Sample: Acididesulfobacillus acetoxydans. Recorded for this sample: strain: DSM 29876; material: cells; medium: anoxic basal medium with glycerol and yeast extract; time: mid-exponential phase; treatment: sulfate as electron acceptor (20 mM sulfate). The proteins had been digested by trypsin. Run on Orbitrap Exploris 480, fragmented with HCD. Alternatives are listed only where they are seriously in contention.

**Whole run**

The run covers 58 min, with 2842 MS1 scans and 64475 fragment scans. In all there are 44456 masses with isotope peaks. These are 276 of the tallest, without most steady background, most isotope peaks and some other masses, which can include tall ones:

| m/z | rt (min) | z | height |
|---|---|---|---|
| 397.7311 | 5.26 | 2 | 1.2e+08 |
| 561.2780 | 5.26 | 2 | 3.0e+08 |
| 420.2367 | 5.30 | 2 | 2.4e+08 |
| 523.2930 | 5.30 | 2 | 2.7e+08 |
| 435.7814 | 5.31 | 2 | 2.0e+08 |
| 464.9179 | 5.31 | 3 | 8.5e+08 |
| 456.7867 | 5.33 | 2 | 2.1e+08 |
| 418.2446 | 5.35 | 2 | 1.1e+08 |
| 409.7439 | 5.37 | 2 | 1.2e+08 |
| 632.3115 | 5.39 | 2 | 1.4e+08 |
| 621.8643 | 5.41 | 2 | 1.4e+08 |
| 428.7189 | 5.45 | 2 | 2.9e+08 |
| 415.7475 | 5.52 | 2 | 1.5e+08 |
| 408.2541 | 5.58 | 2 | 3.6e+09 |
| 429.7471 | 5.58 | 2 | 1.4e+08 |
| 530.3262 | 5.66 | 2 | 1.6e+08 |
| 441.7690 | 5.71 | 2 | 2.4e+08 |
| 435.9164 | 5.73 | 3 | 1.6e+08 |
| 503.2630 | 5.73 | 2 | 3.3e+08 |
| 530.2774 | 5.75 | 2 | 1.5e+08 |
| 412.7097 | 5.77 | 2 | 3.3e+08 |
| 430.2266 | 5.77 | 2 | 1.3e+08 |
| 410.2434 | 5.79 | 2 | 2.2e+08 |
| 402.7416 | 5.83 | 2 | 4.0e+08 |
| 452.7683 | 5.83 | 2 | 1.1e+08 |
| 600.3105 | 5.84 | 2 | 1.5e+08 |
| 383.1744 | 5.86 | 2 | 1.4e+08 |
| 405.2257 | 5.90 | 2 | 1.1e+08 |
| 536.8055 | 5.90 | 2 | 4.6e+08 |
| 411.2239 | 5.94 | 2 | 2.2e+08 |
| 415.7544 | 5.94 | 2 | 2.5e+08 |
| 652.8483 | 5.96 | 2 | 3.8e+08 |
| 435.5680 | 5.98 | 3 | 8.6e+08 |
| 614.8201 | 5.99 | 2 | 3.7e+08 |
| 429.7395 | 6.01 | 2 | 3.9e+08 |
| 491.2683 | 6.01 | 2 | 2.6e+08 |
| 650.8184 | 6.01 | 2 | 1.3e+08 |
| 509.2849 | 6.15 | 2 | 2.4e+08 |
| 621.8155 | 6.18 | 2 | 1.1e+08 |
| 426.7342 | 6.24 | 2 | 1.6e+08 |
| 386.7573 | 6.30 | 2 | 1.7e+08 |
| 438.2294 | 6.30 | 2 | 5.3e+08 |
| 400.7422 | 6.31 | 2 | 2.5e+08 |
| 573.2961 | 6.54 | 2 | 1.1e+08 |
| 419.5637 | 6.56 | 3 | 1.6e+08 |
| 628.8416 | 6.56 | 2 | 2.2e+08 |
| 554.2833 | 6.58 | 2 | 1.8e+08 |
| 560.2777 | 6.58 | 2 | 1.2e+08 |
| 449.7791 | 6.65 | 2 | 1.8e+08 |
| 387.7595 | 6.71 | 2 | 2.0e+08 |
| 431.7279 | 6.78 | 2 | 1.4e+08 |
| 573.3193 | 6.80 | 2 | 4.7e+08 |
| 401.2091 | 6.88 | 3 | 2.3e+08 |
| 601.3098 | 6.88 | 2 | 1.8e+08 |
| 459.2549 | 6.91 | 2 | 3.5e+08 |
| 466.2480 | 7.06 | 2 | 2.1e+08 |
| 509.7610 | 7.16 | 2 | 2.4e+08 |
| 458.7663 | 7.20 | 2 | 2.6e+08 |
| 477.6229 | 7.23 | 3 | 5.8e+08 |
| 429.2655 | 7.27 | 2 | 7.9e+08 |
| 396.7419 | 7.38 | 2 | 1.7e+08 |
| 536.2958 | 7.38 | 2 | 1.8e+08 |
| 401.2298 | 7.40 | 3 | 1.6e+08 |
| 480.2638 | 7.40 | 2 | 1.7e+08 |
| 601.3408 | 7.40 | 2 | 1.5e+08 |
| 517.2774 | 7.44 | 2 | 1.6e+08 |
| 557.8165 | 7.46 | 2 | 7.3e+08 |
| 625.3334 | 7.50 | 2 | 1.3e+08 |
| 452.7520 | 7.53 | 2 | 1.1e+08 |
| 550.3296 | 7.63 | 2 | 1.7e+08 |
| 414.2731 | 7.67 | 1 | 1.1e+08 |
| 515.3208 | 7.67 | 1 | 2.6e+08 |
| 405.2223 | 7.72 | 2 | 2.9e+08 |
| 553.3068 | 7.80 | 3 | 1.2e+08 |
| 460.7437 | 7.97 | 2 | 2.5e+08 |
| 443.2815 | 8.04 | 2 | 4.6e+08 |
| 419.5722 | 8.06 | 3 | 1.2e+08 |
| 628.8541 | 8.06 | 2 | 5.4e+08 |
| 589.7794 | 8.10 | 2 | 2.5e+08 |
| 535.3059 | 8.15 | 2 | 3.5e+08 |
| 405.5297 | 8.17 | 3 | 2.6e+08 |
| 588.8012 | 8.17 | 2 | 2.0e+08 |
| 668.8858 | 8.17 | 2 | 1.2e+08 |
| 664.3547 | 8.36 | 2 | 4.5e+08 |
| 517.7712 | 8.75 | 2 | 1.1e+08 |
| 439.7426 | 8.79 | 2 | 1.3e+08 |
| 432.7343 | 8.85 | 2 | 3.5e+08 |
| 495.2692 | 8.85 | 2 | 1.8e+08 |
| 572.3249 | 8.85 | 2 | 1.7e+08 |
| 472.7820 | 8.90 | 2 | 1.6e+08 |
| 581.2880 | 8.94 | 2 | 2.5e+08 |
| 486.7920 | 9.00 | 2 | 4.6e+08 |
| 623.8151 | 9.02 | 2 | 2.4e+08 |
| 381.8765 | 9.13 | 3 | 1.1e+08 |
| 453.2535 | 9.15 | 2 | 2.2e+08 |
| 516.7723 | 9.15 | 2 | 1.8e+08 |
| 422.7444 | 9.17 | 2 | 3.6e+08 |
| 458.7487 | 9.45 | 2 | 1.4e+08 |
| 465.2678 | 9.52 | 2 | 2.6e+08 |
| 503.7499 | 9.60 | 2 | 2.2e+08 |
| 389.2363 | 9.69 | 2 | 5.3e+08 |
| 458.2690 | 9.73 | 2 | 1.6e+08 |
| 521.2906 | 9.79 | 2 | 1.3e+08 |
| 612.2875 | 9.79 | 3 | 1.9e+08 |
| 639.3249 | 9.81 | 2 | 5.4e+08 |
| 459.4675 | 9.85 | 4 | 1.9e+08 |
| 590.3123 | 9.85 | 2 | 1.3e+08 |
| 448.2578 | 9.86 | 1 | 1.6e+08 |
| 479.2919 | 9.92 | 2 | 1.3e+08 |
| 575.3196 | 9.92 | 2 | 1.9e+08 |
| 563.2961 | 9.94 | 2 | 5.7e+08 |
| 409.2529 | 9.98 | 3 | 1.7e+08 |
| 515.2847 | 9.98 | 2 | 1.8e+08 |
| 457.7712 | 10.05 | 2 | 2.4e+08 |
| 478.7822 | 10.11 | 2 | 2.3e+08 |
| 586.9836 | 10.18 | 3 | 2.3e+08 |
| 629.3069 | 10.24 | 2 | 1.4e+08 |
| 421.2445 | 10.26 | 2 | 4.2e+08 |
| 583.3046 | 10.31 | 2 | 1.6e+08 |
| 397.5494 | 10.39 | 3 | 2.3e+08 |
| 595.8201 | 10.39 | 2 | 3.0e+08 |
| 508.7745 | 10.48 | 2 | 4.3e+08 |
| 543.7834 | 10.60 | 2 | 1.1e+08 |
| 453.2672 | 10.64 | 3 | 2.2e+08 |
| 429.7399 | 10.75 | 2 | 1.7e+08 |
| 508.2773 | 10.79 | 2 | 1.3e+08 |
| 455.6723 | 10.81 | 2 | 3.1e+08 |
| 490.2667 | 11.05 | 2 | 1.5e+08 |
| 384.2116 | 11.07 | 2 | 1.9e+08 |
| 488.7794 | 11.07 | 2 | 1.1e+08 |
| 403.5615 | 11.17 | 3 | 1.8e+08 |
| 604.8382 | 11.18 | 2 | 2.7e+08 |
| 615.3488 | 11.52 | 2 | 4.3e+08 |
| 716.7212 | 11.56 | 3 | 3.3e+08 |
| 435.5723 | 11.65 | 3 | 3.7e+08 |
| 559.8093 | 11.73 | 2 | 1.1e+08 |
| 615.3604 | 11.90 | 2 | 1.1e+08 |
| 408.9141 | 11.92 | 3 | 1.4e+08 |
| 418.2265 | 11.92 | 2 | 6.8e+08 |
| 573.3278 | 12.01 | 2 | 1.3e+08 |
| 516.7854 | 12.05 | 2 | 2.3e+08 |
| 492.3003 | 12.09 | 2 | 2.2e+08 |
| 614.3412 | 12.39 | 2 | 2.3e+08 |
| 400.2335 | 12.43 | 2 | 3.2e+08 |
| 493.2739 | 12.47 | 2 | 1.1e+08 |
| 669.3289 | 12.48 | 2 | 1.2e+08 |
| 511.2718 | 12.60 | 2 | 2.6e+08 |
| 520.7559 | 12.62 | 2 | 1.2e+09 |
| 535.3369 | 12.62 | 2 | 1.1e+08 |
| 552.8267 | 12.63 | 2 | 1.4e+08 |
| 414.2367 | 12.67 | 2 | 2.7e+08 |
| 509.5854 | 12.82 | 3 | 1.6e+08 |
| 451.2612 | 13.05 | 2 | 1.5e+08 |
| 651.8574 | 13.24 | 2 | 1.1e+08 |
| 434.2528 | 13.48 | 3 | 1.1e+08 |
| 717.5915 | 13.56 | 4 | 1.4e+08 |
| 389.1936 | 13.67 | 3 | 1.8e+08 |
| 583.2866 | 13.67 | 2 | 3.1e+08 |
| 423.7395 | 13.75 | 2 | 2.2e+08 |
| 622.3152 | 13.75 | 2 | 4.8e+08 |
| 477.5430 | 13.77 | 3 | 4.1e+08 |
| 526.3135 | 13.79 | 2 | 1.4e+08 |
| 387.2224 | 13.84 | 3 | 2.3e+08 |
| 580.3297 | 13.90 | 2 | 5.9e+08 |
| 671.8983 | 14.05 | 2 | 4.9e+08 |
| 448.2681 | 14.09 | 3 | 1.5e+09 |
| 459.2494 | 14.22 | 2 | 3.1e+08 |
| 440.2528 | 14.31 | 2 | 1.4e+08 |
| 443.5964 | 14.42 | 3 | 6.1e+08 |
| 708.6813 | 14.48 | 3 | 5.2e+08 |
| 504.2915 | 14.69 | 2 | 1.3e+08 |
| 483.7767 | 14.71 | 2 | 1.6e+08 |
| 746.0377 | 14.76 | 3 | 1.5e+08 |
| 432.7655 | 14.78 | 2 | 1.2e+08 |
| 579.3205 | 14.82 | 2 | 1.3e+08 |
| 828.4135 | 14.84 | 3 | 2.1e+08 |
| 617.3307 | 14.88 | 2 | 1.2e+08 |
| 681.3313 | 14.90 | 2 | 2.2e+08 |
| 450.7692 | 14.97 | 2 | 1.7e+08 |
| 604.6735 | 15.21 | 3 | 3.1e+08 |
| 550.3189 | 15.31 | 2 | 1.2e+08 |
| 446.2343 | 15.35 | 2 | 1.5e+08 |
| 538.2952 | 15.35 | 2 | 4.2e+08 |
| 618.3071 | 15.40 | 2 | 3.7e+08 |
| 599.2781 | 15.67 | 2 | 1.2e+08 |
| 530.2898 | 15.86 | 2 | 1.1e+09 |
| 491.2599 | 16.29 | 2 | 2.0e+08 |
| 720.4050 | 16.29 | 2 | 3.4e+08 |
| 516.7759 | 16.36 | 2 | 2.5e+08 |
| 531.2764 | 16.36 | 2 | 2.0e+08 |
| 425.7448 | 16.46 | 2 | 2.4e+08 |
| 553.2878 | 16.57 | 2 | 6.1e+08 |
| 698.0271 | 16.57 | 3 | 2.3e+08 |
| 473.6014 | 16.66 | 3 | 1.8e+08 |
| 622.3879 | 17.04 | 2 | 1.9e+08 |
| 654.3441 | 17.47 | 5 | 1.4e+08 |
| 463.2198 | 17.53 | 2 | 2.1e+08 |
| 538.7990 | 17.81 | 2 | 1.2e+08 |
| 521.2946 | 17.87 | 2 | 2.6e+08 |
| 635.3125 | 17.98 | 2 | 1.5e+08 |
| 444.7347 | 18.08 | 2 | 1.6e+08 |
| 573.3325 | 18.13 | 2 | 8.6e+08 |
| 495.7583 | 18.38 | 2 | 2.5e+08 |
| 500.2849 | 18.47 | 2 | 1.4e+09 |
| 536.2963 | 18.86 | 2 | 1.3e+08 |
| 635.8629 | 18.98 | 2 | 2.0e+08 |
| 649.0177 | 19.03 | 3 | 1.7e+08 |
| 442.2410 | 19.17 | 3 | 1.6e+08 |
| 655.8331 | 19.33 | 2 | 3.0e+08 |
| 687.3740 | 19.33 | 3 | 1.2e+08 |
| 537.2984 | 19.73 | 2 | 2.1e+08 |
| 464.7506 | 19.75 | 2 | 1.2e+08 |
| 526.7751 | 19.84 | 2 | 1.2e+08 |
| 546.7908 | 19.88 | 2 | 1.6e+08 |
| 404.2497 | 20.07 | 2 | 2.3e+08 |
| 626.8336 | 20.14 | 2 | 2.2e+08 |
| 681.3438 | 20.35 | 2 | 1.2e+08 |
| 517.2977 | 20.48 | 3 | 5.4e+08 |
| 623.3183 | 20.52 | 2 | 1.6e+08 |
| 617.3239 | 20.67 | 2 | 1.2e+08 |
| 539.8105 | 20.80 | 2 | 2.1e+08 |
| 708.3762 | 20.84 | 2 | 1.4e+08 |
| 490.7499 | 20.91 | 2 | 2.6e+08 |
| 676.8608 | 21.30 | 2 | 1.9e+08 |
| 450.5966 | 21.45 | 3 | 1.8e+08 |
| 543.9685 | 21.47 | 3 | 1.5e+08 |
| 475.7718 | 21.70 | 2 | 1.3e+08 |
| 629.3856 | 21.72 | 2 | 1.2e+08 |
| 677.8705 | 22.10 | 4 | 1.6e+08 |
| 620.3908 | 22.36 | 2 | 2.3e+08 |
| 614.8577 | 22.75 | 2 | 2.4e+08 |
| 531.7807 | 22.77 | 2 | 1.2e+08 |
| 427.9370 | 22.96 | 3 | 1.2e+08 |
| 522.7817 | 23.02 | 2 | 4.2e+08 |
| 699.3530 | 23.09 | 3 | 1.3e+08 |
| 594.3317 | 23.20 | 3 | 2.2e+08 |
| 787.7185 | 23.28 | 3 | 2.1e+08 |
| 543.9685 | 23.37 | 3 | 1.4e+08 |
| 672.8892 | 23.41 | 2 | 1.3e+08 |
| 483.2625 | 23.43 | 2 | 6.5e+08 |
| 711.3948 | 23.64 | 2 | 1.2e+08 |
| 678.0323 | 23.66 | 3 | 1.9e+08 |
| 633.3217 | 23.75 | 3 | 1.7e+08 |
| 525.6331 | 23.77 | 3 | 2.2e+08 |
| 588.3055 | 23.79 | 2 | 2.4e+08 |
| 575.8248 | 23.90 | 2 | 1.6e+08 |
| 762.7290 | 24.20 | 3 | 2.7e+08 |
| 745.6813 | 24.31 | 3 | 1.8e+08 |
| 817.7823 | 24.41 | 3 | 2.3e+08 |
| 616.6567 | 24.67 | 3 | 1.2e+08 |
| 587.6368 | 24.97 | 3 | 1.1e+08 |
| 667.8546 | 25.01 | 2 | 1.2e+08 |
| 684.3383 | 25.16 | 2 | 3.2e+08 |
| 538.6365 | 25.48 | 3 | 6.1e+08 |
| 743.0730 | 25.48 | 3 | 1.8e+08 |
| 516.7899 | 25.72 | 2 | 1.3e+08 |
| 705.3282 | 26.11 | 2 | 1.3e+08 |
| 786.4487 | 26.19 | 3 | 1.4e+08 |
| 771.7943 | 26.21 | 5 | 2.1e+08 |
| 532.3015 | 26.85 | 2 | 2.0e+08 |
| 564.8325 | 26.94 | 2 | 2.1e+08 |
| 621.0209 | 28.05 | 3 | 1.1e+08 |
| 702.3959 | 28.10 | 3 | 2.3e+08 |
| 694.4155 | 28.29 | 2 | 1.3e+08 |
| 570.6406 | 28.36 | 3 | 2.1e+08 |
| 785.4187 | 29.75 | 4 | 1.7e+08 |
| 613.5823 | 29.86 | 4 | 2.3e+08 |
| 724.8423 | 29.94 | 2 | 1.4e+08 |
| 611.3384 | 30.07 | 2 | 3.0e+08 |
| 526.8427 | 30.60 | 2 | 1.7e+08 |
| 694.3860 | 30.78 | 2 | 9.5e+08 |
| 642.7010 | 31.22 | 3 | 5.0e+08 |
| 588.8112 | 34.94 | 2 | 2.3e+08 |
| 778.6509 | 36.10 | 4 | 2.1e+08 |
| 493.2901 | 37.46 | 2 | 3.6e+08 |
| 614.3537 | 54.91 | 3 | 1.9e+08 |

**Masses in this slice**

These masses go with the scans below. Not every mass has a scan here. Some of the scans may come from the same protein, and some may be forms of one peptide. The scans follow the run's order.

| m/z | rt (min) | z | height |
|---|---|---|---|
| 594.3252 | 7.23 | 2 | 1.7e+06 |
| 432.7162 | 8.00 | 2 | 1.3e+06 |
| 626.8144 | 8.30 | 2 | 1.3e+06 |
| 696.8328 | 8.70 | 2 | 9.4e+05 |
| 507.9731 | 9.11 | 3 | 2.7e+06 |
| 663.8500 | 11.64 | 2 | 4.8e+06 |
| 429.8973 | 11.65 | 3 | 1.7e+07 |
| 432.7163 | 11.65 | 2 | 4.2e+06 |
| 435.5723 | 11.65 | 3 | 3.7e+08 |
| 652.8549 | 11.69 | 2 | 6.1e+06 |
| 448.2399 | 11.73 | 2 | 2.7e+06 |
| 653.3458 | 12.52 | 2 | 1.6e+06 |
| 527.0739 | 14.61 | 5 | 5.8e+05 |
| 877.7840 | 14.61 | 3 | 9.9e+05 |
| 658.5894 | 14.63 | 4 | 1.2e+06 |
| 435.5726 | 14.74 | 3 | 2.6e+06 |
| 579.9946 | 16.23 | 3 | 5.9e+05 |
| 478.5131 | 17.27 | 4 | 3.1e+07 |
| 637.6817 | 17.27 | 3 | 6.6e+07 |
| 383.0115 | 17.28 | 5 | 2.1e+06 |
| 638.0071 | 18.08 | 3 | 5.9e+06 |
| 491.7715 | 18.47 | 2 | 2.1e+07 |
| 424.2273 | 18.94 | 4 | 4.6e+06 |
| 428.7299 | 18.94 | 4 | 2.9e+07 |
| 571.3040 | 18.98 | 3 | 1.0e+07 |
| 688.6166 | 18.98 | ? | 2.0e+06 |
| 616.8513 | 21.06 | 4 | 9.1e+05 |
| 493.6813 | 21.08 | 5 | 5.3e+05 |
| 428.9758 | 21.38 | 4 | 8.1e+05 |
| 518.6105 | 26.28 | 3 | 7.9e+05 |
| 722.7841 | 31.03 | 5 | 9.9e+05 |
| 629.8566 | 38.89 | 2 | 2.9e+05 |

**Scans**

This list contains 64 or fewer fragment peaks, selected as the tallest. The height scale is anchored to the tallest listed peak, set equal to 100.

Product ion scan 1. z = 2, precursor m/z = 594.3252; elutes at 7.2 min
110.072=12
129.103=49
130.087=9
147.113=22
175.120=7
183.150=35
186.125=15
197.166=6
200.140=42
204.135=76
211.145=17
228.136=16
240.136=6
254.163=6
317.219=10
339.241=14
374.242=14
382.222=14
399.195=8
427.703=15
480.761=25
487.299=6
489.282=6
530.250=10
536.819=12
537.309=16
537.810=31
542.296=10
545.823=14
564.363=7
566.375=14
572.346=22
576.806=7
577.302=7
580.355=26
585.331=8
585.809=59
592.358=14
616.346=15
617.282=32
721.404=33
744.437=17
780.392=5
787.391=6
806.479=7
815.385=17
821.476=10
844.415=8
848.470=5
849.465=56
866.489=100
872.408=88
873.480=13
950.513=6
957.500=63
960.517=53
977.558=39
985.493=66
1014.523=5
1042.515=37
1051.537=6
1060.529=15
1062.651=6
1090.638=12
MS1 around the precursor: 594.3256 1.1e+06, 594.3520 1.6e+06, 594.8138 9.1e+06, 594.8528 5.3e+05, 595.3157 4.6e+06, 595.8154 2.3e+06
What each peak is: 175.12 (y1), 200.14 (a2), 228.14 (b2), 399.20 (b7-H2O²⁺), 480.76 (y8²⁺), 487.30 (y4), 537.31 (y9²⁺), 585.81 (p-NH3²⁺), 616.35 (y5), 744.44 (y6), 815.39 (b7), 873.48 (y7), 960.52 (y8)
Ranked matches: {"NLSEKENVVR": "almost certain"}
Probably co-isolated: RQNMSPTGIGK [z=2] - 147.11 (y1), 204.14 (y2), 317.22 (y3), 374.24 (y4), 530.25 (b4), 572.35 (y6), 617.28 (b5), 872.41 (b8), 985.49 (b9), 1042.52 (b10)

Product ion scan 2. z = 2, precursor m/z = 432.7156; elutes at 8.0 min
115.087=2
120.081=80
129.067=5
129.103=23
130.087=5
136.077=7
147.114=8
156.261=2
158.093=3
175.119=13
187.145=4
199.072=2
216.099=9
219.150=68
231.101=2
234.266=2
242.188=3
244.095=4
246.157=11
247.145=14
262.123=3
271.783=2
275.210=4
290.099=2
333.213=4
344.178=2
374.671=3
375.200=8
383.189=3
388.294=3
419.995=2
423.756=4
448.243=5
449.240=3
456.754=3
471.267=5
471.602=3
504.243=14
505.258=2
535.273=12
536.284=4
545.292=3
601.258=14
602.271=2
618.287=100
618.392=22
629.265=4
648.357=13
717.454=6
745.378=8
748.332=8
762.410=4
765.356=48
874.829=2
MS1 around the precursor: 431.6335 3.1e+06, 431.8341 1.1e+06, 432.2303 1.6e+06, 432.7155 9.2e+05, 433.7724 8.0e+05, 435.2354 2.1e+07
What each peak is: 120.08 (Imm-F), 158.09 (y1-NH3), 175.12 (y1), 216.10 (internal NE-CO), 219.15 (a2), 244.10 (internal NE), 246.16 (y2), 247.15 (b2), 374.67 (y6-NH3²⁺), 375.20 (y3), 504.24 (y4), 601.26 (b5-H2O), 618.29 (y5), 748.33 (y6-NH3), 765.36 (y6)
Ranked matches: {"VFNEEAR": "almost certain"}

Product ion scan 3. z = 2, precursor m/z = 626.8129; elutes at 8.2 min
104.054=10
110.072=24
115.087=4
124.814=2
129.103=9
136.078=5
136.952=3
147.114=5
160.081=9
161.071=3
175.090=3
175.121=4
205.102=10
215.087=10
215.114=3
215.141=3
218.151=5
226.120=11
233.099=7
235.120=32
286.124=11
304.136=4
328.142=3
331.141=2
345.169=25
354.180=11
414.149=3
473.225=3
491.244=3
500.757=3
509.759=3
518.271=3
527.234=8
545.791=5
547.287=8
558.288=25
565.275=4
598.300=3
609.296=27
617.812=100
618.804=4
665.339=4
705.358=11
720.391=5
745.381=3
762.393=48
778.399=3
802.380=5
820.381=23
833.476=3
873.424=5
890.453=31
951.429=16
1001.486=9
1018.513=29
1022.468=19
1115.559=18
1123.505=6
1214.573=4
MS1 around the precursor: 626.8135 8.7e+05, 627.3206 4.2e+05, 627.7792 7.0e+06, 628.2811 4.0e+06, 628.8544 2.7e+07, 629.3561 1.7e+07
What each peak is: 110.07 (Imm-H), 175.12 (y1), 215.11 (y2-NH3), 226.12 (internal PQ), 235.12 (b2), 345.17 (b3-H2O), 354.18 (internal PQQ), 473.23 (b4-H2O), 500.76 (y10-H2O²⁺), 509.76 (y10²⁺), 518.27 (y6), 558.29 (y11²⁺), 598.30 (internal PQQPF), 617.81 (p-H2O²⁺), 665.34 (y7), 762.39 (y8), 873.42 (y9-NH3), 890.45 (y9), 1001.49 (y10-NH3), 1018.51 (y10), 1115.56 (y11)
Ranked matches: {"HPQQPFGSAAGR": "almost certain"}
Probably co-isolated: MTAMDSATNNAK [z=2] - 147.11 (y1), 218.15 (y2), 233.10 (b2), 304.14 (b3), 547.29 (y5), 705.36 (y7), 820.38 (y8), 951.43 (y9), 1022.47 (y10), 1123.51 (y11)

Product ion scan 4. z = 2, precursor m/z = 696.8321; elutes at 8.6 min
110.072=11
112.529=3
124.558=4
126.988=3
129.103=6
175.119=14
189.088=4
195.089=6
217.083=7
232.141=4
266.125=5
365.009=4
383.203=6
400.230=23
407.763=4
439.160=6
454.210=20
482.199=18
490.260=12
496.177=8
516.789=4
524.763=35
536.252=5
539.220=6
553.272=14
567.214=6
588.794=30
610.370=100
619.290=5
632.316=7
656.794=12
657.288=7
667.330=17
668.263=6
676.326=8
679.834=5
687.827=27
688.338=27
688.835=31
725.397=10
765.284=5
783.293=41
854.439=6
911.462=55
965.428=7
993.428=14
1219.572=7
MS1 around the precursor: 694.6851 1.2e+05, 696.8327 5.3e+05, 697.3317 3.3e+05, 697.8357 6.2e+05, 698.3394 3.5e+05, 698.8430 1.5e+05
What each peak is: 110.07 (Imm-H), 175.12 (y1), 189.09 (a2), 195.09 (internal GH), 217.08 (b2), 232.14 (y2), 266.13 (internal AGH), 383.20 (y4-NH3), 400.23 (y4), 439.16 (internal HGED), 482.20 (b5), 524.76 (y10²⁺), 539.22 (b6), 553.27 (y11²⁺), 588.79 (y12²⁺), 610.37 (y6), 668.26 (b7), 687.83 (p-H2O²⁺), 725.40 (y7), 765.28 (b8-H2O), 783.29 (b8), 854.44 (y8), 911.46 (y9), 993.43 (b10)
Ranked matches: {"SEAGHGEDPLPAGR": "almost certain"}

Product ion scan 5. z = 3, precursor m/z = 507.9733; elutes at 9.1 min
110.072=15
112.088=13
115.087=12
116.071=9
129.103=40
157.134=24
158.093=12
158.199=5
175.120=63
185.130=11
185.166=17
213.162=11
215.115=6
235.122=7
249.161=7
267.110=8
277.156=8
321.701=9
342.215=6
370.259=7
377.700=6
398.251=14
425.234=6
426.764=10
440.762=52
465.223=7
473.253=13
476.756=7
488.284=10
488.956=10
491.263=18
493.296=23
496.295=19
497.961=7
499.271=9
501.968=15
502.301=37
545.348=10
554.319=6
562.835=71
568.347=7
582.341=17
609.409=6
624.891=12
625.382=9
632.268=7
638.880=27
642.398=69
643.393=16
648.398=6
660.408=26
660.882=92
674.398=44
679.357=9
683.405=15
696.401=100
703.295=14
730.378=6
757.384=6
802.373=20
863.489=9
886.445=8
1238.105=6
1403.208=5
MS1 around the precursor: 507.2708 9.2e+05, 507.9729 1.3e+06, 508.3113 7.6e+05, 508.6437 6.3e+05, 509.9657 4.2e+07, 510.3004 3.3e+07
What each peak is: 112.09 (Imm-R-NH3), 157.13 (a2), 158.09 (y1-NH3), 175.12 (y1), 185.13 (b2), 185.17 (internal VL-CO), 213.16 (internal VL), 321.70 (y6²⁺), 342.22 (y3-NH3), 370.26 (a4), 398.25 (b4), 426.76 (y8-NH3²⁺), 440.76 (b9²⁺), 501.97 (p-H2O³⁺), 502.30 (p-NH3³⁺), 545.35 (y5), 554.32 (y11-NH3²⁺), 562.84 (y11²⁺), 582.34 (b12²⁺), 638.88 (b13²⁺), 642.40 (y6), 660.88 (y13-NH3²⁺), 674.40 (b14²⁺), 696.40 (y14-NH3²⁺), 863.49 (b9-NH3)
Ranked matches: {"LAGRPTGARPSVLAR": "almost certain"}

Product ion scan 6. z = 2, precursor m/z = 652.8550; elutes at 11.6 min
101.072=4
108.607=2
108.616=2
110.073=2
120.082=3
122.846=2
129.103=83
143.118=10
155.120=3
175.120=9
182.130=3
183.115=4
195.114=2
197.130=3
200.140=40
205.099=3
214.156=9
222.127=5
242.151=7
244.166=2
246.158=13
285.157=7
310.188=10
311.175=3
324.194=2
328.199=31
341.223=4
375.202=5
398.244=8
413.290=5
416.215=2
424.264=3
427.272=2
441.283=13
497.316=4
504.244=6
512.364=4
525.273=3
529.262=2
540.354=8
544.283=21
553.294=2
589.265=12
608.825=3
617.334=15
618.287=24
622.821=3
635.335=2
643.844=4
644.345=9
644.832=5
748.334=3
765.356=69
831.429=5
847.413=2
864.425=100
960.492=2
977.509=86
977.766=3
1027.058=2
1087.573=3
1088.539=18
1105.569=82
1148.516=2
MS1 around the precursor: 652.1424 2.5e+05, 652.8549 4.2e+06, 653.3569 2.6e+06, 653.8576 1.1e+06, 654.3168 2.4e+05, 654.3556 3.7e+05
Compared with scan 2, this peptide measures about 440.28 Da heavier. Recurring here: that scan's y1, y2, y3, y4, y5 and y6.
What each peak is: 101.07 (Imm-Q), 120.08 (Imm-F), 175.12 (y1), 182.13 (b2-H2O), 183.12 (b2-NH3), 200.14 (b2), 214.16 (internal QI-CO), 242.15 (internal QI), 246.16 (y2), 310.19 (b3-H2O), 311.18 (b3-NH3), 328.20 (b3), 341.22 (internal QIV), 375.20 (y3), 413.29 (a4), 441.28 (b4), 504.24 (y4), 540.35 (b5), 544.28 (y9-H2O²⁺), 608.83 (y10-NH3²⁺), 617.33 (y10²⁺), 618.29 (y5), 643.84 (p-H2O²⁺), 644.35 (p-NH3²⁺), 748.33 (y6-NH3), 765.36 (y6), 864.43 (y7), 977.51 (y8), 1088.54 (y9-NH3), 1105.57 (y9)
Ranked matches: {"AKQIVFNEEAR": "almost certain"}

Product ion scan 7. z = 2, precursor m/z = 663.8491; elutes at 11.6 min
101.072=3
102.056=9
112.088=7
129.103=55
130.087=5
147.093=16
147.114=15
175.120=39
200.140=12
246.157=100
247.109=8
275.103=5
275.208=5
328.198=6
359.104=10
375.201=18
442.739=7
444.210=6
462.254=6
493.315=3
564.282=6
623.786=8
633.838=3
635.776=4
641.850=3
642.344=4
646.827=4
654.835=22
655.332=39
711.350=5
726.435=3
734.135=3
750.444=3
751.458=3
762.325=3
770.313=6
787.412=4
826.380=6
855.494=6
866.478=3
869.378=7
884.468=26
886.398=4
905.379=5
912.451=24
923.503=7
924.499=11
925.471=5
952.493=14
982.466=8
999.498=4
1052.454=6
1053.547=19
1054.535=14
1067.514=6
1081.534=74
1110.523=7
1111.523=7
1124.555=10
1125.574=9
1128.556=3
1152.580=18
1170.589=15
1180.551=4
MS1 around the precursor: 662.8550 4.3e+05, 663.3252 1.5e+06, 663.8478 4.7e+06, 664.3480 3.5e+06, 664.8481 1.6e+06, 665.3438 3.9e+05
Against scan 6, the neutral mass is about 21.99 Da heavier. Recurring here: that scan's b2, b3, y1, y2 and y3. Shifted by that mass: that scan's y7 to 886.40, y8 to 999.50.
What each peak is: 101.07 (Imm-Q), 102.06 (Imm-E), 112.09 (Imm-R-NH3), 175.12 (y1), 200.14 (b2), 246.16 (y2), 328.20 (b3), 375.20 (y3), 564.28 (y9²⁺), 654.84 (p-H2O²⁺), 655.33 (p-NH3²⁺), 770.31 (y6-NH3), 869.38 (y7-NH3), 886.40 (y7), 924.50 (a8), 952.49 (b8), 982.47 (y8-NH3), 999.50 (y8), 1081.53 (b9), 1110.52 (y9-NH3), 1111.52 (y9-NH3 M+1), 1152.58 (b10)
Ranked matches: {"AKQIVFNEEAR with a sodium ion in place of a proton (+21.982 Da); the site is not settled": "highly likely"}

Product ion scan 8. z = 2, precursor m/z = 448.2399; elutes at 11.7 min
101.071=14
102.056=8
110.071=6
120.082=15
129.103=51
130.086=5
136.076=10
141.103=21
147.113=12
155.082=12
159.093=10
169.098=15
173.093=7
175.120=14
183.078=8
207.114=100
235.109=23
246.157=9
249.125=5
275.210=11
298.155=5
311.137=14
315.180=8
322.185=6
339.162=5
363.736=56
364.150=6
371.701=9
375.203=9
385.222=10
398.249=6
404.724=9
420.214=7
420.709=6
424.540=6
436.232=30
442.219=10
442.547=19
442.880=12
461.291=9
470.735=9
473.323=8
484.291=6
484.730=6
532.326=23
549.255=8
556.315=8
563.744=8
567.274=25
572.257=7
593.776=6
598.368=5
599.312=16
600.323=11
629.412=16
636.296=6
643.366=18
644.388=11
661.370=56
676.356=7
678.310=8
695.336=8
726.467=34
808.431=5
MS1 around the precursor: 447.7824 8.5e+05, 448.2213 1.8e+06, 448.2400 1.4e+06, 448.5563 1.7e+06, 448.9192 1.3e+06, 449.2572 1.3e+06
What each peak is: 102.06 (Imm-E), 120.08 (Imm-F), 129.10 (y1-H2O), 130.09 (y1-NH3), 147.11 (y1), 159.09 (Imm-W), 207.11 (a2), 235.11 (b2), 275.21 (y2), 322.19 (y5-H2O²⁺), 364.15 (b3), 404.72 (y6²⁺), 461.29 (y3), 532.33 (y4), 643.37 (y5-H2O), 661.37 (y5)
Ranked matches: {"SFEAWKK": "almost certain"}

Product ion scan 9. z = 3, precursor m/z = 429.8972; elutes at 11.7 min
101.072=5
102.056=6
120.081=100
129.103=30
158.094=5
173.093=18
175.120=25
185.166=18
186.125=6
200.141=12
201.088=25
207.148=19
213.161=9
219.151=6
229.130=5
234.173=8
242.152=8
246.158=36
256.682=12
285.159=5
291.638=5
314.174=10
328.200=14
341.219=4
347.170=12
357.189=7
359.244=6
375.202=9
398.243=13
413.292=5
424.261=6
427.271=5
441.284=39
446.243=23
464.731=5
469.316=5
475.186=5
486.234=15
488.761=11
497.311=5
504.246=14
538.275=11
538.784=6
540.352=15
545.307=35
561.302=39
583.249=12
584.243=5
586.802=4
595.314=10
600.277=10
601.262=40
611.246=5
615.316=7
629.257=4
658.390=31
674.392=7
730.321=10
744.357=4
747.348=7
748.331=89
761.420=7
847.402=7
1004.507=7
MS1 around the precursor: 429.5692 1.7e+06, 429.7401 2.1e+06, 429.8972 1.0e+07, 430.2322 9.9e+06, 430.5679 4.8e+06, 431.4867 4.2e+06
Compared with scan 6, the neutral mass is about 17.03 Da lighter. Shared peaks include that scan's b2, b3, b4, b5, y1, y2, y3 and y4. Shifted by that mass: that scan's y5 to 601.26, y6 to 748.33, y7 to 847.40.
What each peak is: 101.07 (Imm-Q), 102.06 (Imm-E), 120.08 (Imm-F), 158.09 (y1-NH3), 173.09 (internal EA-CO), 175.12 (y1), 185.17 (internal IV-CO), 200.14 (b2), 201.09 (internal EA), 213.16 (internal IV), 229.13 (y2-NH3), 242.15 (internal QI), 246.16 (y2), 328.20 (b3), 341.22 (internal QIV), 357.19 (y3-H2O), 375.20 (y3), 413.29 (a4), 424.26 (b4-NH3), 441.28 (b4), 469.32 (internal KQIV), 486.23 (y4-H2O), 504.25 (y4), 540.35 (b5), 583.25 (y5-H2O), 601.26 (y5), 730.32 (y6-H2O), 748.33 (y6), 847.40 (y7)
Ranked matches: {"AKQIVFN[-17.0265]EEAR": "more likely than not"}

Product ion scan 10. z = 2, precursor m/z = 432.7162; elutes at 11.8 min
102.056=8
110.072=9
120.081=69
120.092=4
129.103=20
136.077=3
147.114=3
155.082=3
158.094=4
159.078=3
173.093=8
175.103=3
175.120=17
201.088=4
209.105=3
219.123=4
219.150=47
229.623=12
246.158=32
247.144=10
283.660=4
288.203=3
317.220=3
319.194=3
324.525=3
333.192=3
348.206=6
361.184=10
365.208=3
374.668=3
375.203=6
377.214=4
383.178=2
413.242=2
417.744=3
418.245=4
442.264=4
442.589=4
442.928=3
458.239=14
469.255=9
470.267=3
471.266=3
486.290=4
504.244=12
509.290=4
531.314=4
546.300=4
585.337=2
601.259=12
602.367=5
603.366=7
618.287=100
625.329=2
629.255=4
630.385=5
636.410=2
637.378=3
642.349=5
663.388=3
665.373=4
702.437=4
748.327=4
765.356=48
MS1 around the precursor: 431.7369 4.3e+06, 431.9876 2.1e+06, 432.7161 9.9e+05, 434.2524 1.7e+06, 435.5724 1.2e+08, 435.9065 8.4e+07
The same precursor as scan 2, but 4 min later. The peaks in common include scan 2's b2, y1, y2, y3, y4, y5 and y6.
What each peak is: 102.06 (Imm-E), 120.08 (Imm-F), 158.09 (y1-NH3), 173.09 (internal EA-CO), 175.12 (y1), 201.09 (internal EA), 219.15 (a2), 246.16 (y2), 247.14 (b2), 333.19 (a3), 361.18 (b3), 374.67 (y6-NH3²⁺), 375.20 (y3), 383.18 (y6²⁺), 504.24 (y4), 601.26 (b5-H2O), 618.29 (y5), 748.33 (y6-NH3), 765.36 (y6)
Ranked matches: {"VFNEEAR": "almost certain"}

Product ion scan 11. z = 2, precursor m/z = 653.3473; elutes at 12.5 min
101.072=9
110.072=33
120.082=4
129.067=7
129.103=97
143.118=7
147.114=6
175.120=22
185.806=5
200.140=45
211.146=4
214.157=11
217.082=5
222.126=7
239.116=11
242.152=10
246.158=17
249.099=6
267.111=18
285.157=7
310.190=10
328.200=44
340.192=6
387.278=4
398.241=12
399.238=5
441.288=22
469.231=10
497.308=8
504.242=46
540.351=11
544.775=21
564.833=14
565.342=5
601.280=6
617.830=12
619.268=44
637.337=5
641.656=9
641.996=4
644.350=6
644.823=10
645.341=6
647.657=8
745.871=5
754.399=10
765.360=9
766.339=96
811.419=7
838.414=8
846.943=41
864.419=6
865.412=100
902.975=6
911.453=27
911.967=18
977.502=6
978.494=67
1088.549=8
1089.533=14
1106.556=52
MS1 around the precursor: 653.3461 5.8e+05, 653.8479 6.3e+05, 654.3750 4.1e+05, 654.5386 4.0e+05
Compared with scan 6, this peptide measures about 0.98 Da heavier. Recurring here: scan 6's b2, b3, b4, b5, y1, y2 and y4. Moved by the same mass: that scan's y5 to 619.27, y6 to 766.34, y7 to 865.41, y8 to 978.49, y9 to 1106.56.
What each peak is: 101.07 (Imm-Q), 120.08 (Imm-F), 175.12 (y1), 200.14 (b2), 214.16 (internal QI-CO), 242.15 (internal QI), 246.16 (y2), 310.19 (b3-H2O), 328.20 (b3), 441.29 (b4), 504.24 (y4), 540.35 (b5), 544.78 (y9-H2O²⁺), 617.83 (y10²⁺), 619.27 (y5), 644.35 (p-H2O²⁺), 644.82 (p-NH3²⁺), 766.34 (y6), 865.41 (y7), 978.49 (y8), 1088.55 (y9-H2O), 1089.53 (y9-NH3), 1106.56 (y9)
Ranked matches: {"AKQIVFN[+0.9840]EEAR": "almost certain"}

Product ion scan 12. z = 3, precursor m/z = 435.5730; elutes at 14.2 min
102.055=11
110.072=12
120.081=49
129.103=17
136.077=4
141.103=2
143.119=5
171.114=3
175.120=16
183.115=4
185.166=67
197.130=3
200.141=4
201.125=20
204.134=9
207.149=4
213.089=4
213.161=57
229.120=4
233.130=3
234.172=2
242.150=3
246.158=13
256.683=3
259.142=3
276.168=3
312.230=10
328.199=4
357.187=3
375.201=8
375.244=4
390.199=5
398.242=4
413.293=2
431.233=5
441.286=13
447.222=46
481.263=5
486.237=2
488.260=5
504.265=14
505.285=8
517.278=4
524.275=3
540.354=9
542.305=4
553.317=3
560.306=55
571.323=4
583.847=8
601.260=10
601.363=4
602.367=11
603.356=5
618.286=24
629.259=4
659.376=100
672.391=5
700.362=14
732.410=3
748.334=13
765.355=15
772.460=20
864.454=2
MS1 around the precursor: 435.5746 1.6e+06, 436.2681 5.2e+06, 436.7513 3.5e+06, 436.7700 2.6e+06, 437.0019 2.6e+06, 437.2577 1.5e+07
Same neutral mass as scan 6, at another charge, but 3 min later. The peaks in common include scan 6's b3, b4, b5, y1, y2, y3, y5 and y6.
What each peak is: 102.06 (Imm-E), 120.08 (Imm-F), 175.12 (y1), 183.12 (b2-NH3), 200.14 (b2), 246.16 (y2), 328.20 (b3), 357.19 (y3-H2O), 375.20 (y3), 441.29 (b4), 486.24 (y4-H2O), 540.35 (b5), 601.26 (y5-NH3), 618.29 (y5), 748.33 (y6-NH3), 765.36 (y6)
Ranked matches: {"AKQIVFNEEAR": "almost certain"}
Probably co-isolated: VLVIGGEGK [z=2] - 204.13 (y2), 213.16 (b2), 312.23 (b3), 390.20 (y4), 447.22 (y5), 560.31 (y6), 659.38 (y7), 772.46 (y8)

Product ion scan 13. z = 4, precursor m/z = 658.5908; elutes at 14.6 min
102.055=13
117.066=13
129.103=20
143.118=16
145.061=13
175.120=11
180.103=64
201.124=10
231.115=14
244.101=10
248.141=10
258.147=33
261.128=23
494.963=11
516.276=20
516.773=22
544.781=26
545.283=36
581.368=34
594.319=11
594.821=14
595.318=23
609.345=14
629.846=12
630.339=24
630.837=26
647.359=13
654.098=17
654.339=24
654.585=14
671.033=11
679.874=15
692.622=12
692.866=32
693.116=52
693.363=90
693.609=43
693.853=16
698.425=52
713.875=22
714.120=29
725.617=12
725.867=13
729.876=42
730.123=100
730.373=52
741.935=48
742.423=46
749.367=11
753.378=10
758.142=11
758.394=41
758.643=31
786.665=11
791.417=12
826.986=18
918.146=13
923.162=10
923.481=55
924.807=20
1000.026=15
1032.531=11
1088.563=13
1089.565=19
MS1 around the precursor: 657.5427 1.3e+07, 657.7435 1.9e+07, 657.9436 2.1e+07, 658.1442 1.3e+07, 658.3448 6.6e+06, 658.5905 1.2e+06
What each peak is: 102.06 (Imm-E), 129.10 (y1-H2O), 248.14 (a2), 494.96 (y14³⁺), 581.37 (y11²⁺), 647.36 (y19³⁺), 654.10 (p-H2O⁴⁺), 654.34 (p-NH3⁴⁺), 654.59 (p-NH3⁴⁺ M+1), 671.03 (y20³⁺), 698.43 (y13²⁺), 741.94 (y14²⁺), 826.99 (y16²⁺)
Ranked matches: {"QFEESADGDGLSPHPGAARPVLRPK": "highly likely"}

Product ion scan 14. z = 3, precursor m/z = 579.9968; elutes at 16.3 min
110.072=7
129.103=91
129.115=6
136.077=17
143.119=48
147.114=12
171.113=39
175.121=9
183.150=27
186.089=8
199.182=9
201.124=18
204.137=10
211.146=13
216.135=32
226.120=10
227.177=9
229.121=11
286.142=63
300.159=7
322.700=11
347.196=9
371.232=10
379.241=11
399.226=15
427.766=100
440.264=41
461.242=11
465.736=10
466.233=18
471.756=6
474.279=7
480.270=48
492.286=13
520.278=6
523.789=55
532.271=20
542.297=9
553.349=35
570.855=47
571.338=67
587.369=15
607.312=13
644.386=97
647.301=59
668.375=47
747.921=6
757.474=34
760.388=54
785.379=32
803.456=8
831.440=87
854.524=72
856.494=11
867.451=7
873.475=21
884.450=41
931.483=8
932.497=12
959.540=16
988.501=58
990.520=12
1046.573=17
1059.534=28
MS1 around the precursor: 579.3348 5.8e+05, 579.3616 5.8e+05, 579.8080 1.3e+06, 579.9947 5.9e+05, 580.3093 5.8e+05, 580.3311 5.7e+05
What each peak is: 129.12 (Imm-R), 175.12 (y1), 216.14 (a2), 226.12 (b2-H2O), 300.16 (internal LAD), 322.70 (y7²⁺), 379.24 (y8²⁺), 427.77 (y9²⁺), 542.30 (b5), 587.37 (y6), 644.39 (y7), 747.92 (y16²⁺), 757.47 (y8), 785.38 (b8), 803.46 (y17-NH3²⁺), 854.52 (y9), 884.45 (b9)
Ranked matches: {"DKGQLADGVPLGGGGKLR": "highly likely"}
Probably co-isolated: VADLIDANAEK [z=2] - 147.11 (y1), 171.11 (b2), 286.14 (b3), 347.20 (y3), 399.23 (b4), 461.24 (y4), 532.27 (y5), 647.30 (y6), 760.39 (y7), 873.48 (y8), 988.50 (y9), 1059.53 (y10)

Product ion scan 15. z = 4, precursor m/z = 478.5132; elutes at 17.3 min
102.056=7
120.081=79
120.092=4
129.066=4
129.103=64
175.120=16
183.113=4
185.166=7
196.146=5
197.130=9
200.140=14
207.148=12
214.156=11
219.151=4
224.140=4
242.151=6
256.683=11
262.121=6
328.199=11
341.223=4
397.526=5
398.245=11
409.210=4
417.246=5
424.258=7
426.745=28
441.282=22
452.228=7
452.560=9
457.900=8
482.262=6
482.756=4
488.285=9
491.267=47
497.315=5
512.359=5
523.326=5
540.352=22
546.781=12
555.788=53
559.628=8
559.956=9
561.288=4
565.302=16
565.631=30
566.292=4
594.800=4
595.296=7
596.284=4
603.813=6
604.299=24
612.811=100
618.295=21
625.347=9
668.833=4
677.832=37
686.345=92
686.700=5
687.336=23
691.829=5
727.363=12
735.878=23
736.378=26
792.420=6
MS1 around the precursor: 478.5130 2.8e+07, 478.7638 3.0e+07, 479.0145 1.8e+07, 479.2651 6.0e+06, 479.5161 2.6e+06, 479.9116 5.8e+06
Relative to scan 12, the neutral mass is about 606.33 Da heavier. Recurring here: scan 12's b2, b3, b4, b5 and y1.
What each peak is: 102.06 (Imm-E), 120.08 (Imm-F), 175.12 (y1), 183.11 (b2-NH3), 200.14 (b2), 214.16 (internal QI-CO), 242.15 (internal QI), 262.12 (internal FN), 328.20 (b3), 341.22 (internal QIV), 417.25 (y3), 424.26 (b4-NH3), 426.75 (y7²⁺), 441.28 (b4), 457.90 (y11³⁺), 482.26 (y8-H2O²⁺), 482.76 (y8-NH3²⁺), 488.29 (y4), 491.27 (y8²⁺), 512.36 (a5), 523.33 (b5-NH3), 540.35 (b5), 546.78 (y9-H2O²⁺), 555.79 (y9²⁺), 604.30 (y10-NH3²⁺), 612.81 (y10²⁺), 625.35 (y5), 677.83 (y11-NH3²⁺), 686.35 (y11²⁺), 727.36 (y12-NH3²⁺), 735.88 (y12²⁺), 736.38 (y12²⁺ M+1), 792.42 (y13²⁺)
Ranked matches: {"AKQIVFNEEARHALER": "almost certain"}

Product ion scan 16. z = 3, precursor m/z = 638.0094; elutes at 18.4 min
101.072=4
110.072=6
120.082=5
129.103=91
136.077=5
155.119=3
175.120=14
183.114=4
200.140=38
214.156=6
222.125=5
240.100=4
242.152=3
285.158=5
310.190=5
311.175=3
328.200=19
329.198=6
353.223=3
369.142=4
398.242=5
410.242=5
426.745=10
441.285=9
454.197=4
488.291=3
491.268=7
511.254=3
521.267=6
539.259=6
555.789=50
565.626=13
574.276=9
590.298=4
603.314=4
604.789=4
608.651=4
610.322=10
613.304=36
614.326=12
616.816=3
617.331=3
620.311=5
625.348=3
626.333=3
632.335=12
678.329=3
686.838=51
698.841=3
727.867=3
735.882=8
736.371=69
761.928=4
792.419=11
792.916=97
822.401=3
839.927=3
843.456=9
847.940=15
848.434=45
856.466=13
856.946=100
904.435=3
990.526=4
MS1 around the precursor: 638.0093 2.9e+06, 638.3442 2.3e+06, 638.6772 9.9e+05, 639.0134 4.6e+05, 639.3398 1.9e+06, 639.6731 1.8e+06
Relative to scan 15, the neutral mass is about 0.98 Da heavier. Recurring here: that scan's b3, b4, y1, y4, y5, y7²⁺, y8²⁺ and y9²⁺. Shifted by that mass, divided by the ion's charge: scan 15's y10²⁺ to 613.30, y11²⁺ to 686.84, y12²⁺ to 736.37, y13²⁺ to 792.92.
What each peak is: 101.07 (Imm-Q), 110.07 (Imm-H), 120.08 (Imm-F), 175.12 (y1), 183.11 (b2-NH3), 200.14 (b2), 214.16 (internal QI-CO), 242.15 (internal QI), 310.19 (b3-H2O), 311.18 (b3-NH3), 328.20 (b3), 426.75 (y7²⁺), 441.29 (b4), 488.29 (y4), 491.27 (y8²⁺), 555.79 (y9²⁺), 604.79 (y10-NH3²⁺), 613.30 (y10²⁺), 625.35 (y5), 632.34 (p-NH3³⁺), 678.33 (y11-NH3²⁺), 686.84 (y11²⁺), 736.37 (y12²⁺), 792.92 (y13²⁺), 847.94 (y14-H2O²⁺), 848.43 (y14-NH3²⁺), 856.95 (y14²⁺)
Ranked matches: {"AKQIVFN[+0.9840]EEARHALER": "almost certain"}

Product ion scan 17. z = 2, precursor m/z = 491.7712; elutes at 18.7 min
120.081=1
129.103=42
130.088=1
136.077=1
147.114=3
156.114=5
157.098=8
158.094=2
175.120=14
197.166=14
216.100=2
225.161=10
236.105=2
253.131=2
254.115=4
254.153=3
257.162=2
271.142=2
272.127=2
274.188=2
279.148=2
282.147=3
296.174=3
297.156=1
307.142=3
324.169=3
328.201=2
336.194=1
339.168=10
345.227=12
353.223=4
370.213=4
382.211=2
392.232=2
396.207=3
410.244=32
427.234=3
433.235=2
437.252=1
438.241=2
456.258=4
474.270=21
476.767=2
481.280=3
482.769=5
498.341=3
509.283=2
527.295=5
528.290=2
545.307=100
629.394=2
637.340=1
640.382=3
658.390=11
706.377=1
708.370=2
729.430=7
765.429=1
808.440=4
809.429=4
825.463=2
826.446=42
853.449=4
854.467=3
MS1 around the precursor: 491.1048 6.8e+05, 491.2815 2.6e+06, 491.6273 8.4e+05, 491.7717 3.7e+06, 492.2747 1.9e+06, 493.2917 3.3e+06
What each peak is: 129.10 (a2), 157.10 (b2), 158.09 (y1-NH3), 175.12 (y1), 236.11 (b3-H2O), 254.12 (b3), 257.16 (y2-NH3), 272.13 (internal AEA), 274.19 (y2), 282.15 (internal N[-17.0265]AL), 307.14 (b4-H2O), 328.20 (y3-NH3), 345.23 (y3), 410.24 (a5), 438.24 (b5), 456.26 (y4-H2O), 474.27 (y4), 482.77 (p-H2O²⁺), 527.30 (y5-H2O), 545.31 (y5), 640.38 (y6-H2O), 658.39 (y6), 729.43 (y7), 808.44 (y8-H2O), 826.45 (y8)
Ranked matches: {"GVN[-17.0265]ALAEAVR": "more likely than not"}

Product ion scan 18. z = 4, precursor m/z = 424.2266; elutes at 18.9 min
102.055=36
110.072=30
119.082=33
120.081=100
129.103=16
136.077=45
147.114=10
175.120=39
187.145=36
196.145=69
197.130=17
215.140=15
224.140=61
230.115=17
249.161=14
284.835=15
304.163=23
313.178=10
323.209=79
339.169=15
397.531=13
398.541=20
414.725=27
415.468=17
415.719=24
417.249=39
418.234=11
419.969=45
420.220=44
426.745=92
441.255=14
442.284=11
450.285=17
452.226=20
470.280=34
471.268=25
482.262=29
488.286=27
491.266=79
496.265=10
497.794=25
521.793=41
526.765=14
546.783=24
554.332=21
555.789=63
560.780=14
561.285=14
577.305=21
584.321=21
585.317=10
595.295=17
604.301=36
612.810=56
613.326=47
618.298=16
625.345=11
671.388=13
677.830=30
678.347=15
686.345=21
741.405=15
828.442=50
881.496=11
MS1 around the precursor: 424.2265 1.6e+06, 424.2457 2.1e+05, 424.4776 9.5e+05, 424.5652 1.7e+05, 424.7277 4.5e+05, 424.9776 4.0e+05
What each peak is: none made
Ranked matches: unknown

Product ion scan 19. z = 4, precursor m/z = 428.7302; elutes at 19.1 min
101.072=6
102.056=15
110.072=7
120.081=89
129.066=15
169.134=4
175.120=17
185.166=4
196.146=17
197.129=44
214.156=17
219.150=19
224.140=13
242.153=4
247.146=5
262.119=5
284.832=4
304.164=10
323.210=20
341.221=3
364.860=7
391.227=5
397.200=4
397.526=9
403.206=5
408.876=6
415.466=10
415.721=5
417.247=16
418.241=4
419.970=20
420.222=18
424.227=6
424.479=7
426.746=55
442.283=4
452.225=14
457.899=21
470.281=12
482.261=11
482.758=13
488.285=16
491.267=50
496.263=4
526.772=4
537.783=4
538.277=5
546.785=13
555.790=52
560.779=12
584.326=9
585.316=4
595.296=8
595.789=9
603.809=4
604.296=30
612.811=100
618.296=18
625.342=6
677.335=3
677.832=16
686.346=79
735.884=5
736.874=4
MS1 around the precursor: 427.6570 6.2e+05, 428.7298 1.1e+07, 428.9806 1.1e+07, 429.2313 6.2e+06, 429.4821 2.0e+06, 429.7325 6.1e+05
Against scan 15, the neutral mass is about 199.13 Da lighter. The peaks in common include scan 15's y3, y5, y7²⁺, y8²⁺, y9²⁺, y11²⁺, y11³⁺ and y12²⁺. Shifted by that mass: scan 15's b4 to 242.15 (b2 here), b5 to 341.22 (b3 here).
What each peak is: 101.07 (a1), 102.06 (Imm-E), 110.07 (Imm-H), 120.08 (Imm-F), 175.12 (y1), 214.16 (a2), 219.15 (internal VF-CO), 224.14 (b2-H2O), 242.15 (b2), 247.15 (internal VF), 262.12 (internal FN), 284.83 (y7³⁺), 304.16 (y2), 323.21 (b3-H2O), 341.22 (b3), 391.23 (y6²⁺), 408.88 (b10³⁺), 417.25 (y3), 424.23 (p-H2O⁴⁺), 424.48 (p-NH3⁴⁺), 426.75 (y7²⁺), 457.90 (y11³⁺), 470.28 (b4-H2O), 482.26 (y8-H2O²⁺), 482.76 (y8-NH3²⁺), 488.29 (b4), 491.27 (y8²⁺), 546.79 (y9-H2O²⁺), 555.79 (y9²⁺), 584.33 (b5-H2O), 585.32 (b5-NH3), 603.81 (b10-H2O²⁺), 604.30 (b10-NH3²⁺), 612.81 (b10²⁺), 625.34 (y5), 677.34 (y11-H2O²⁺), 677.83 (y11-NH3²⁺), 686.35 (y11²⁺), 735.88 (y12²⁺)
Ranked matches: {"QIVFNEEARHALER": "almost certain"}

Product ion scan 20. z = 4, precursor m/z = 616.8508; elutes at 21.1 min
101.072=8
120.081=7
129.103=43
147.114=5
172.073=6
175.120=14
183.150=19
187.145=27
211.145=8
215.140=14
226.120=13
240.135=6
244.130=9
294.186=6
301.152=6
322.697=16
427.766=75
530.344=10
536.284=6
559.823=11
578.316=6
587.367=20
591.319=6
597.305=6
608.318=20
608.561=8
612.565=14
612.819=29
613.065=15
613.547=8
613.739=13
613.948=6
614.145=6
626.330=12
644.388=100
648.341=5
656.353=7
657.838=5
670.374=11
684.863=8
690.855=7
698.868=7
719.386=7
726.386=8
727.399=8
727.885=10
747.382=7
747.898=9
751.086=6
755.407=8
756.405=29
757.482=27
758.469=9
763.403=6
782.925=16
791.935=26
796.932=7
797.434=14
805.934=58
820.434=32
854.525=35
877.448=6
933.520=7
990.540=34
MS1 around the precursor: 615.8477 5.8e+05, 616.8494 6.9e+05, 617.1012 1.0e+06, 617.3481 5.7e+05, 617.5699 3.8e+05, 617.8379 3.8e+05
Relative to scan 14, the neutral mass is about 726.41 Da heavier. The peaks in common include scan 14's y1, y6, y7, y7²⁺, y8, y9 and y9²⁺.
What each peak is: 101.07 (Imm-Q), 172.07 (internal GGG), 175.12 (y1), 183.15 (internal PL-CO), 187.15 (a2), 211.15 (internal PL), 215.14 (b2), 294.19 (y6²⁺), 322.70 (y7²⁺), 427.77 (y9²⁺), 530.34 (y5), 578.32 (b10²⁺), 587.37 (y6), 644.39 (y7), 670.37 (b12²⁺), 727.89 (b13²⁺), 756.41 (b14²⁺), 757.48 (y8), 796.93 (b15-H2O²⁺), 805.93 (b15²⁺), 854.53 (y9)
Ranked matches: {"TLDQLRDKGQLADGVPLGGGGKLR": "almost certain"}
Probably co-isolated: DKGIGQVVFDR [z=2] - 244.13 (b2), 301.15 (b3), 536.28 (y4), 820.43 (y7), 933.52 (y8), 990.54 (y9)

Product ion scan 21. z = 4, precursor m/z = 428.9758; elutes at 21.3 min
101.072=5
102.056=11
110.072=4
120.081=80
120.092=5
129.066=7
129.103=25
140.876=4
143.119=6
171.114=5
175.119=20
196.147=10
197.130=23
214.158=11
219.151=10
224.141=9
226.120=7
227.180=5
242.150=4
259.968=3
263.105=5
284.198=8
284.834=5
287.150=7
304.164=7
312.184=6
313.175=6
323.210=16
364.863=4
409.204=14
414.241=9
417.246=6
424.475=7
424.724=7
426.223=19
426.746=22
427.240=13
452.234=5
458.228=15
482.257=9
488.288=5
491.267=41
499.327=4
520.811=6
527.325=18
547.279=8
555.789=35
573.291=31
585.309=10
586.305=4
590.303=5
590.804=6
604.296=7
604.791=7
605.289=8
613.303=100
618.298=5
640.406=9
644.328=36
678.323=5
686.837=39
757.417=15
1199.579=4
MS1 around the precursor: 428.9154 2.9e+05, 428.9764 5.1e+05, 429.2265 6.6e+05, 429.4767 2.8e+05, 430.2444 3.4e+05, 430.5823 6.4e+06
Relative to scan 19, this peptide measures about 0.98 Da heavier. Shared peaks include scan 19's b4, y1, y2, y3, y7²⁺, y7³⁺, y8²⁺ and y9²⁺. Moved by the same mass, divided by the ion's charge: scan 19's b10²⁺ to 613.30, b10³⁺ to 409.20, y11²⁺ to 686.84, y11³⁺ to 458.23.
What each peak is: 101.07 (a1), 102.06 (Imm-E), 110.07 (Imm-H), 120.08 (Imm-F), 175.12 (y1), 214.16 (a2), 224.14 (b2-H2O), 242.15 (b2), 263.11 (internal FN[+0.9840]), 284.83 (y7³⁺), 304.16 (y2), 313.18 (y5²⁺), 323.21 (b3-H2O), 409.20 (b10³⁺), 417.25 (y3), 424.48 (p-H2O⁴⁺), 424.72 (p-NH3⁴⁺), 426.75 (y7²⁺), 458.23 (y11³⁺), 482.26 (y8-H2O²⁺), 488.29 (b4), 491.27 (y8²⁺), 547.28 (y9-NH3²⁺), 555.79 (y9²⁺), 585.31 (b5-H2O), 604.30 (b10-H2O²⁺), 604.79 (b10-NH3²⁺), 605.29 (b10-NH3²⁺ M+1), 613.30 (b10²⁺), 678.32 (y11-NH3²⁺), 686.84 (y11²⁺)
Ranked matches: {"QIVFN[+0.9840]EEARHALER": "highly likely"}

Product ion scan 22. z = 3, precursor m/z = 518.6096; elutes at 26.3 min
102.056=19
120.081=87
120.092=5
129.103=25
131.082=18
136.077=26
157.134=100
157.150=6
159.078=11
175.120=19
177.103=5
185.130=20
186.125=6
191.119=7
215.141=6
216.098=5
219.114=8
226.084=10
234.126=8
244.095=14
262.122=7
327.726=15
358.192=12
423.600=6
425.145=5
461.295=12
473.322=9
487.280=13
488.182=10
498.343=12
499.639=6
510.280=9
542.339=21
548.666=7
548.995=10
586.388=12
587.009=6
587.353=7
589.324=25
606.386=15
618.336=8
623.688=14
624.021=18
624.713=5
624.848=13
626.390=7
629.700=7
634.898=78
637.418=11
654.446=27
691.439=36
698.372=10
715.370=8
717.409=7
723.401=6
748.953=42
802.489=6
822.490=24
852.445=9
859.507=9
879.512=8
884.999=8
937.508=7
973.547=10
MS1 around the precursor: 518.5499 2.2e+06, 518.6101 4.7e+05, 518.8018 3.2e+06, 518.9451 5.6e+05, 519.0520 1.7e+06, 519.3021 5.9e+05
What each peak is: 102.06 (Imm-E), 120.08 (Imm-F), 131.08 (a2), 159.08 (b2), 175.12 (y1), 473.32 (y4), 487.28 (y9²⁺), 589.32 (y11²⁺), 624.85 (y12²⁺), 698.37 (y13²⁺), 802.49 (y7), 859.51 (y8), 973.55 (y9)
Ranked matches: {"SAFAGFNGSELGKLR": "almost certain"}

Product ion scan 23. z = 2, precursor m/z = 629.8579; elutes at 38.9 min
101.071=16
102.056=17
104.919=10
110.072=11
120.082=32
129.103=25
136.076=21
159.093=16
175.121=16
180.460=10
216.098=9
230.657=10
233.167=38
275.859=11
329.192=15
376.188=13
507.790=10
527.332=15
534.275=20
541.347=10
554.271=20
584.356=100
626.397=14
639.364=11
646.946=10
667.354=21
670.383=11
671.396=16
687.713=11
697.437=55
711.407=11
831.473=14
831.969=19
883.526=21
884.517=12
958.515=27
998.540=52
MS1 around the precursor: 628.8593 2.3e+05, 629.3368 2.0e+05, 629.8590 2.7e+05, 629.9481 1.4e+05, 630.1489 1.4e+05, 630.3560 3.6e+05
What each peak is: 120.08 (Imm-F), 159.09 (Imm-W), 175.12 (y1), 233.17 (a2), 376.19 (b3), 527.33 (y5), 584.36 (y6), 697.44 (y7), 883.53 (y8), 998.54 (y9)
Ranked matches: {"FLDWIGPALAR": "almost certain"}

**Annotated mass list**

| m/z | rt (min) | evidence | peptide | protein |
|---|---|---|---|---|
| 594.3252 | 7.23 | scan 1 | NLSEKENVVR | addA |
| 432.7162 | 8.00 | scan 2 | VFNEEAR | groEL |
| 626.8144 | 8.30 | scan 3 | HPQQPFGSAAGR | addA |
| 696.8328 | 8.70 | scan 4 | SEAGHGEDPLPAGR | addA |
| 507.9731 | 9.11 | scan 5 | LAGRPTGARPSVLAR | addA |
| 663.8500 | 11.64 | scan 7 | AKQIVFNEEAR with a sodium ion in place of a proton (+21.982 Da) (unlocalised) | groEL |
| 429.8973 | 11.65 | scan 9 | AKQIVFN[-17.0265]EEAR (uncertain) | groEL, if the peptide is right |
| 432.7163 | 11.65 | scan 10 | VFNEEAR | groEL |
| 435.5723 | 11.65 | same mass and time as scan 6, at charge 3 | AKQIVFNEEAR | groEL |
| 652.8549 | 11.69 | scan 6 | AKQIVFNEEAR | groEL |
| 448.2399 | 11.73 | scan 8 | SFEAWKK | addA |
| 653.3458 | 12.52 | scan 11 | AKQIVFN[+0.9840]EEAR | groEL |
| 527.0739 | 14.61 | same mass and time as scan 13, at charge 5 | QFEESADGDGLSPHPGAARPVLRPK | addA |
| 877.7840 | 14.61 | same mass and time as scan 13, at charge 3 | QFEESADGDGLSPHPGAARPVLRPK | addA |
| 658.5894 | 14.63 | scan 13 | QFEESADGDGLSPHPGAARPVLRPK | addA |
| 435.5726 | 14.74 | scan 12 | AKQIVFNEEAR | groEL |
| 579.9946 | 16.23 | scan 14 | DKGQLADGVPLGGGGKLR | PIN domain protein (A0A8S0WWM7) |
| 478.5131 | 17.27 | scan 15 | AKQIVFNEEARHALER | groEL |
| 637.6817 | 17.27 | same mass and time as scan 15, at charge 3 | AKQIVFNEEARHALER | groEL |
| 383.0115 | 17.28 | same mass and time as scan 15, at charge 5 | AKQIVFNEEARHALER | groEL |
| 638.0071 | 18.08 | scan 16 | AKQIVFN[+0.9840]EEARHALER | groEL |
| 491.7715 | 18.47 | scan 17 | GVN[-17.0265]ALAEAVR (uncertain) | groEL, if the peptide is right |
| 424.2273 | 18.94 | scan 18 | unlabelled | - |
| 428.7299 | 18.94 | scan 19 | QIVFNEEARHALER | groEL |
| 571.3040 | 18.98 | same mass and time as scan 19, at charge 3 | QIVFNEEARHALER | groEL |
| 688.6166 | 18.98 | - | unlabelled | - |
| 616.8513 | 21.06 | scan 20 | TLDQLRDKGQLADGVPLGGGGKLR | PIN domain protein (A0A8S0WWM7) |
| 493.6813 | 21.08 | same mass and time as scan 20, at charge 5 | TLDQLRDKGQLADGVPLGGGGKLR | PIN domain protein (A0A8S0WWM7) |
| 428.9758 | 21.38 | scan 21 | QIVFN[+0.9840]EEARHALER | groEL |
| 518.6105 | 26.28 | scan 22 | SAFAGFNGSELGKLR | addA |
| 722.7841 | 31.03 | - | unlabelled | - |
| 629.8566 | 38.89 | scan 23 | FLDWIGPALAR | addA |

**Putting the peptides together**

- Scans 1, 3, 4, 5, 8, 13, 22 and 23: 8 peptides of ATP-dependent helicase/nuclease subunit A (addA, A0A8S0XXK1). These scans cover residues 313-319, 692-706, 896-905, 1012-1025, 1032-1054, 1242-1266 and 1299-1313 of its 1493 residues.
- Scans 2, 6, 7, 10, 11, 12, 15, 16, 19 and 21: 4 peptides of Chaperonin GroEL (groEL, A0A8S0XW11). These scans cover residues 2-17 of its 546 residues. Scans 9 and 17 may belong here too.
- Scans 14 and 20: 2 peptides of PIN domain protein (DEACI_1044, A0A8S0WWM7). These scans cover residues 57-80 of its 444 residues.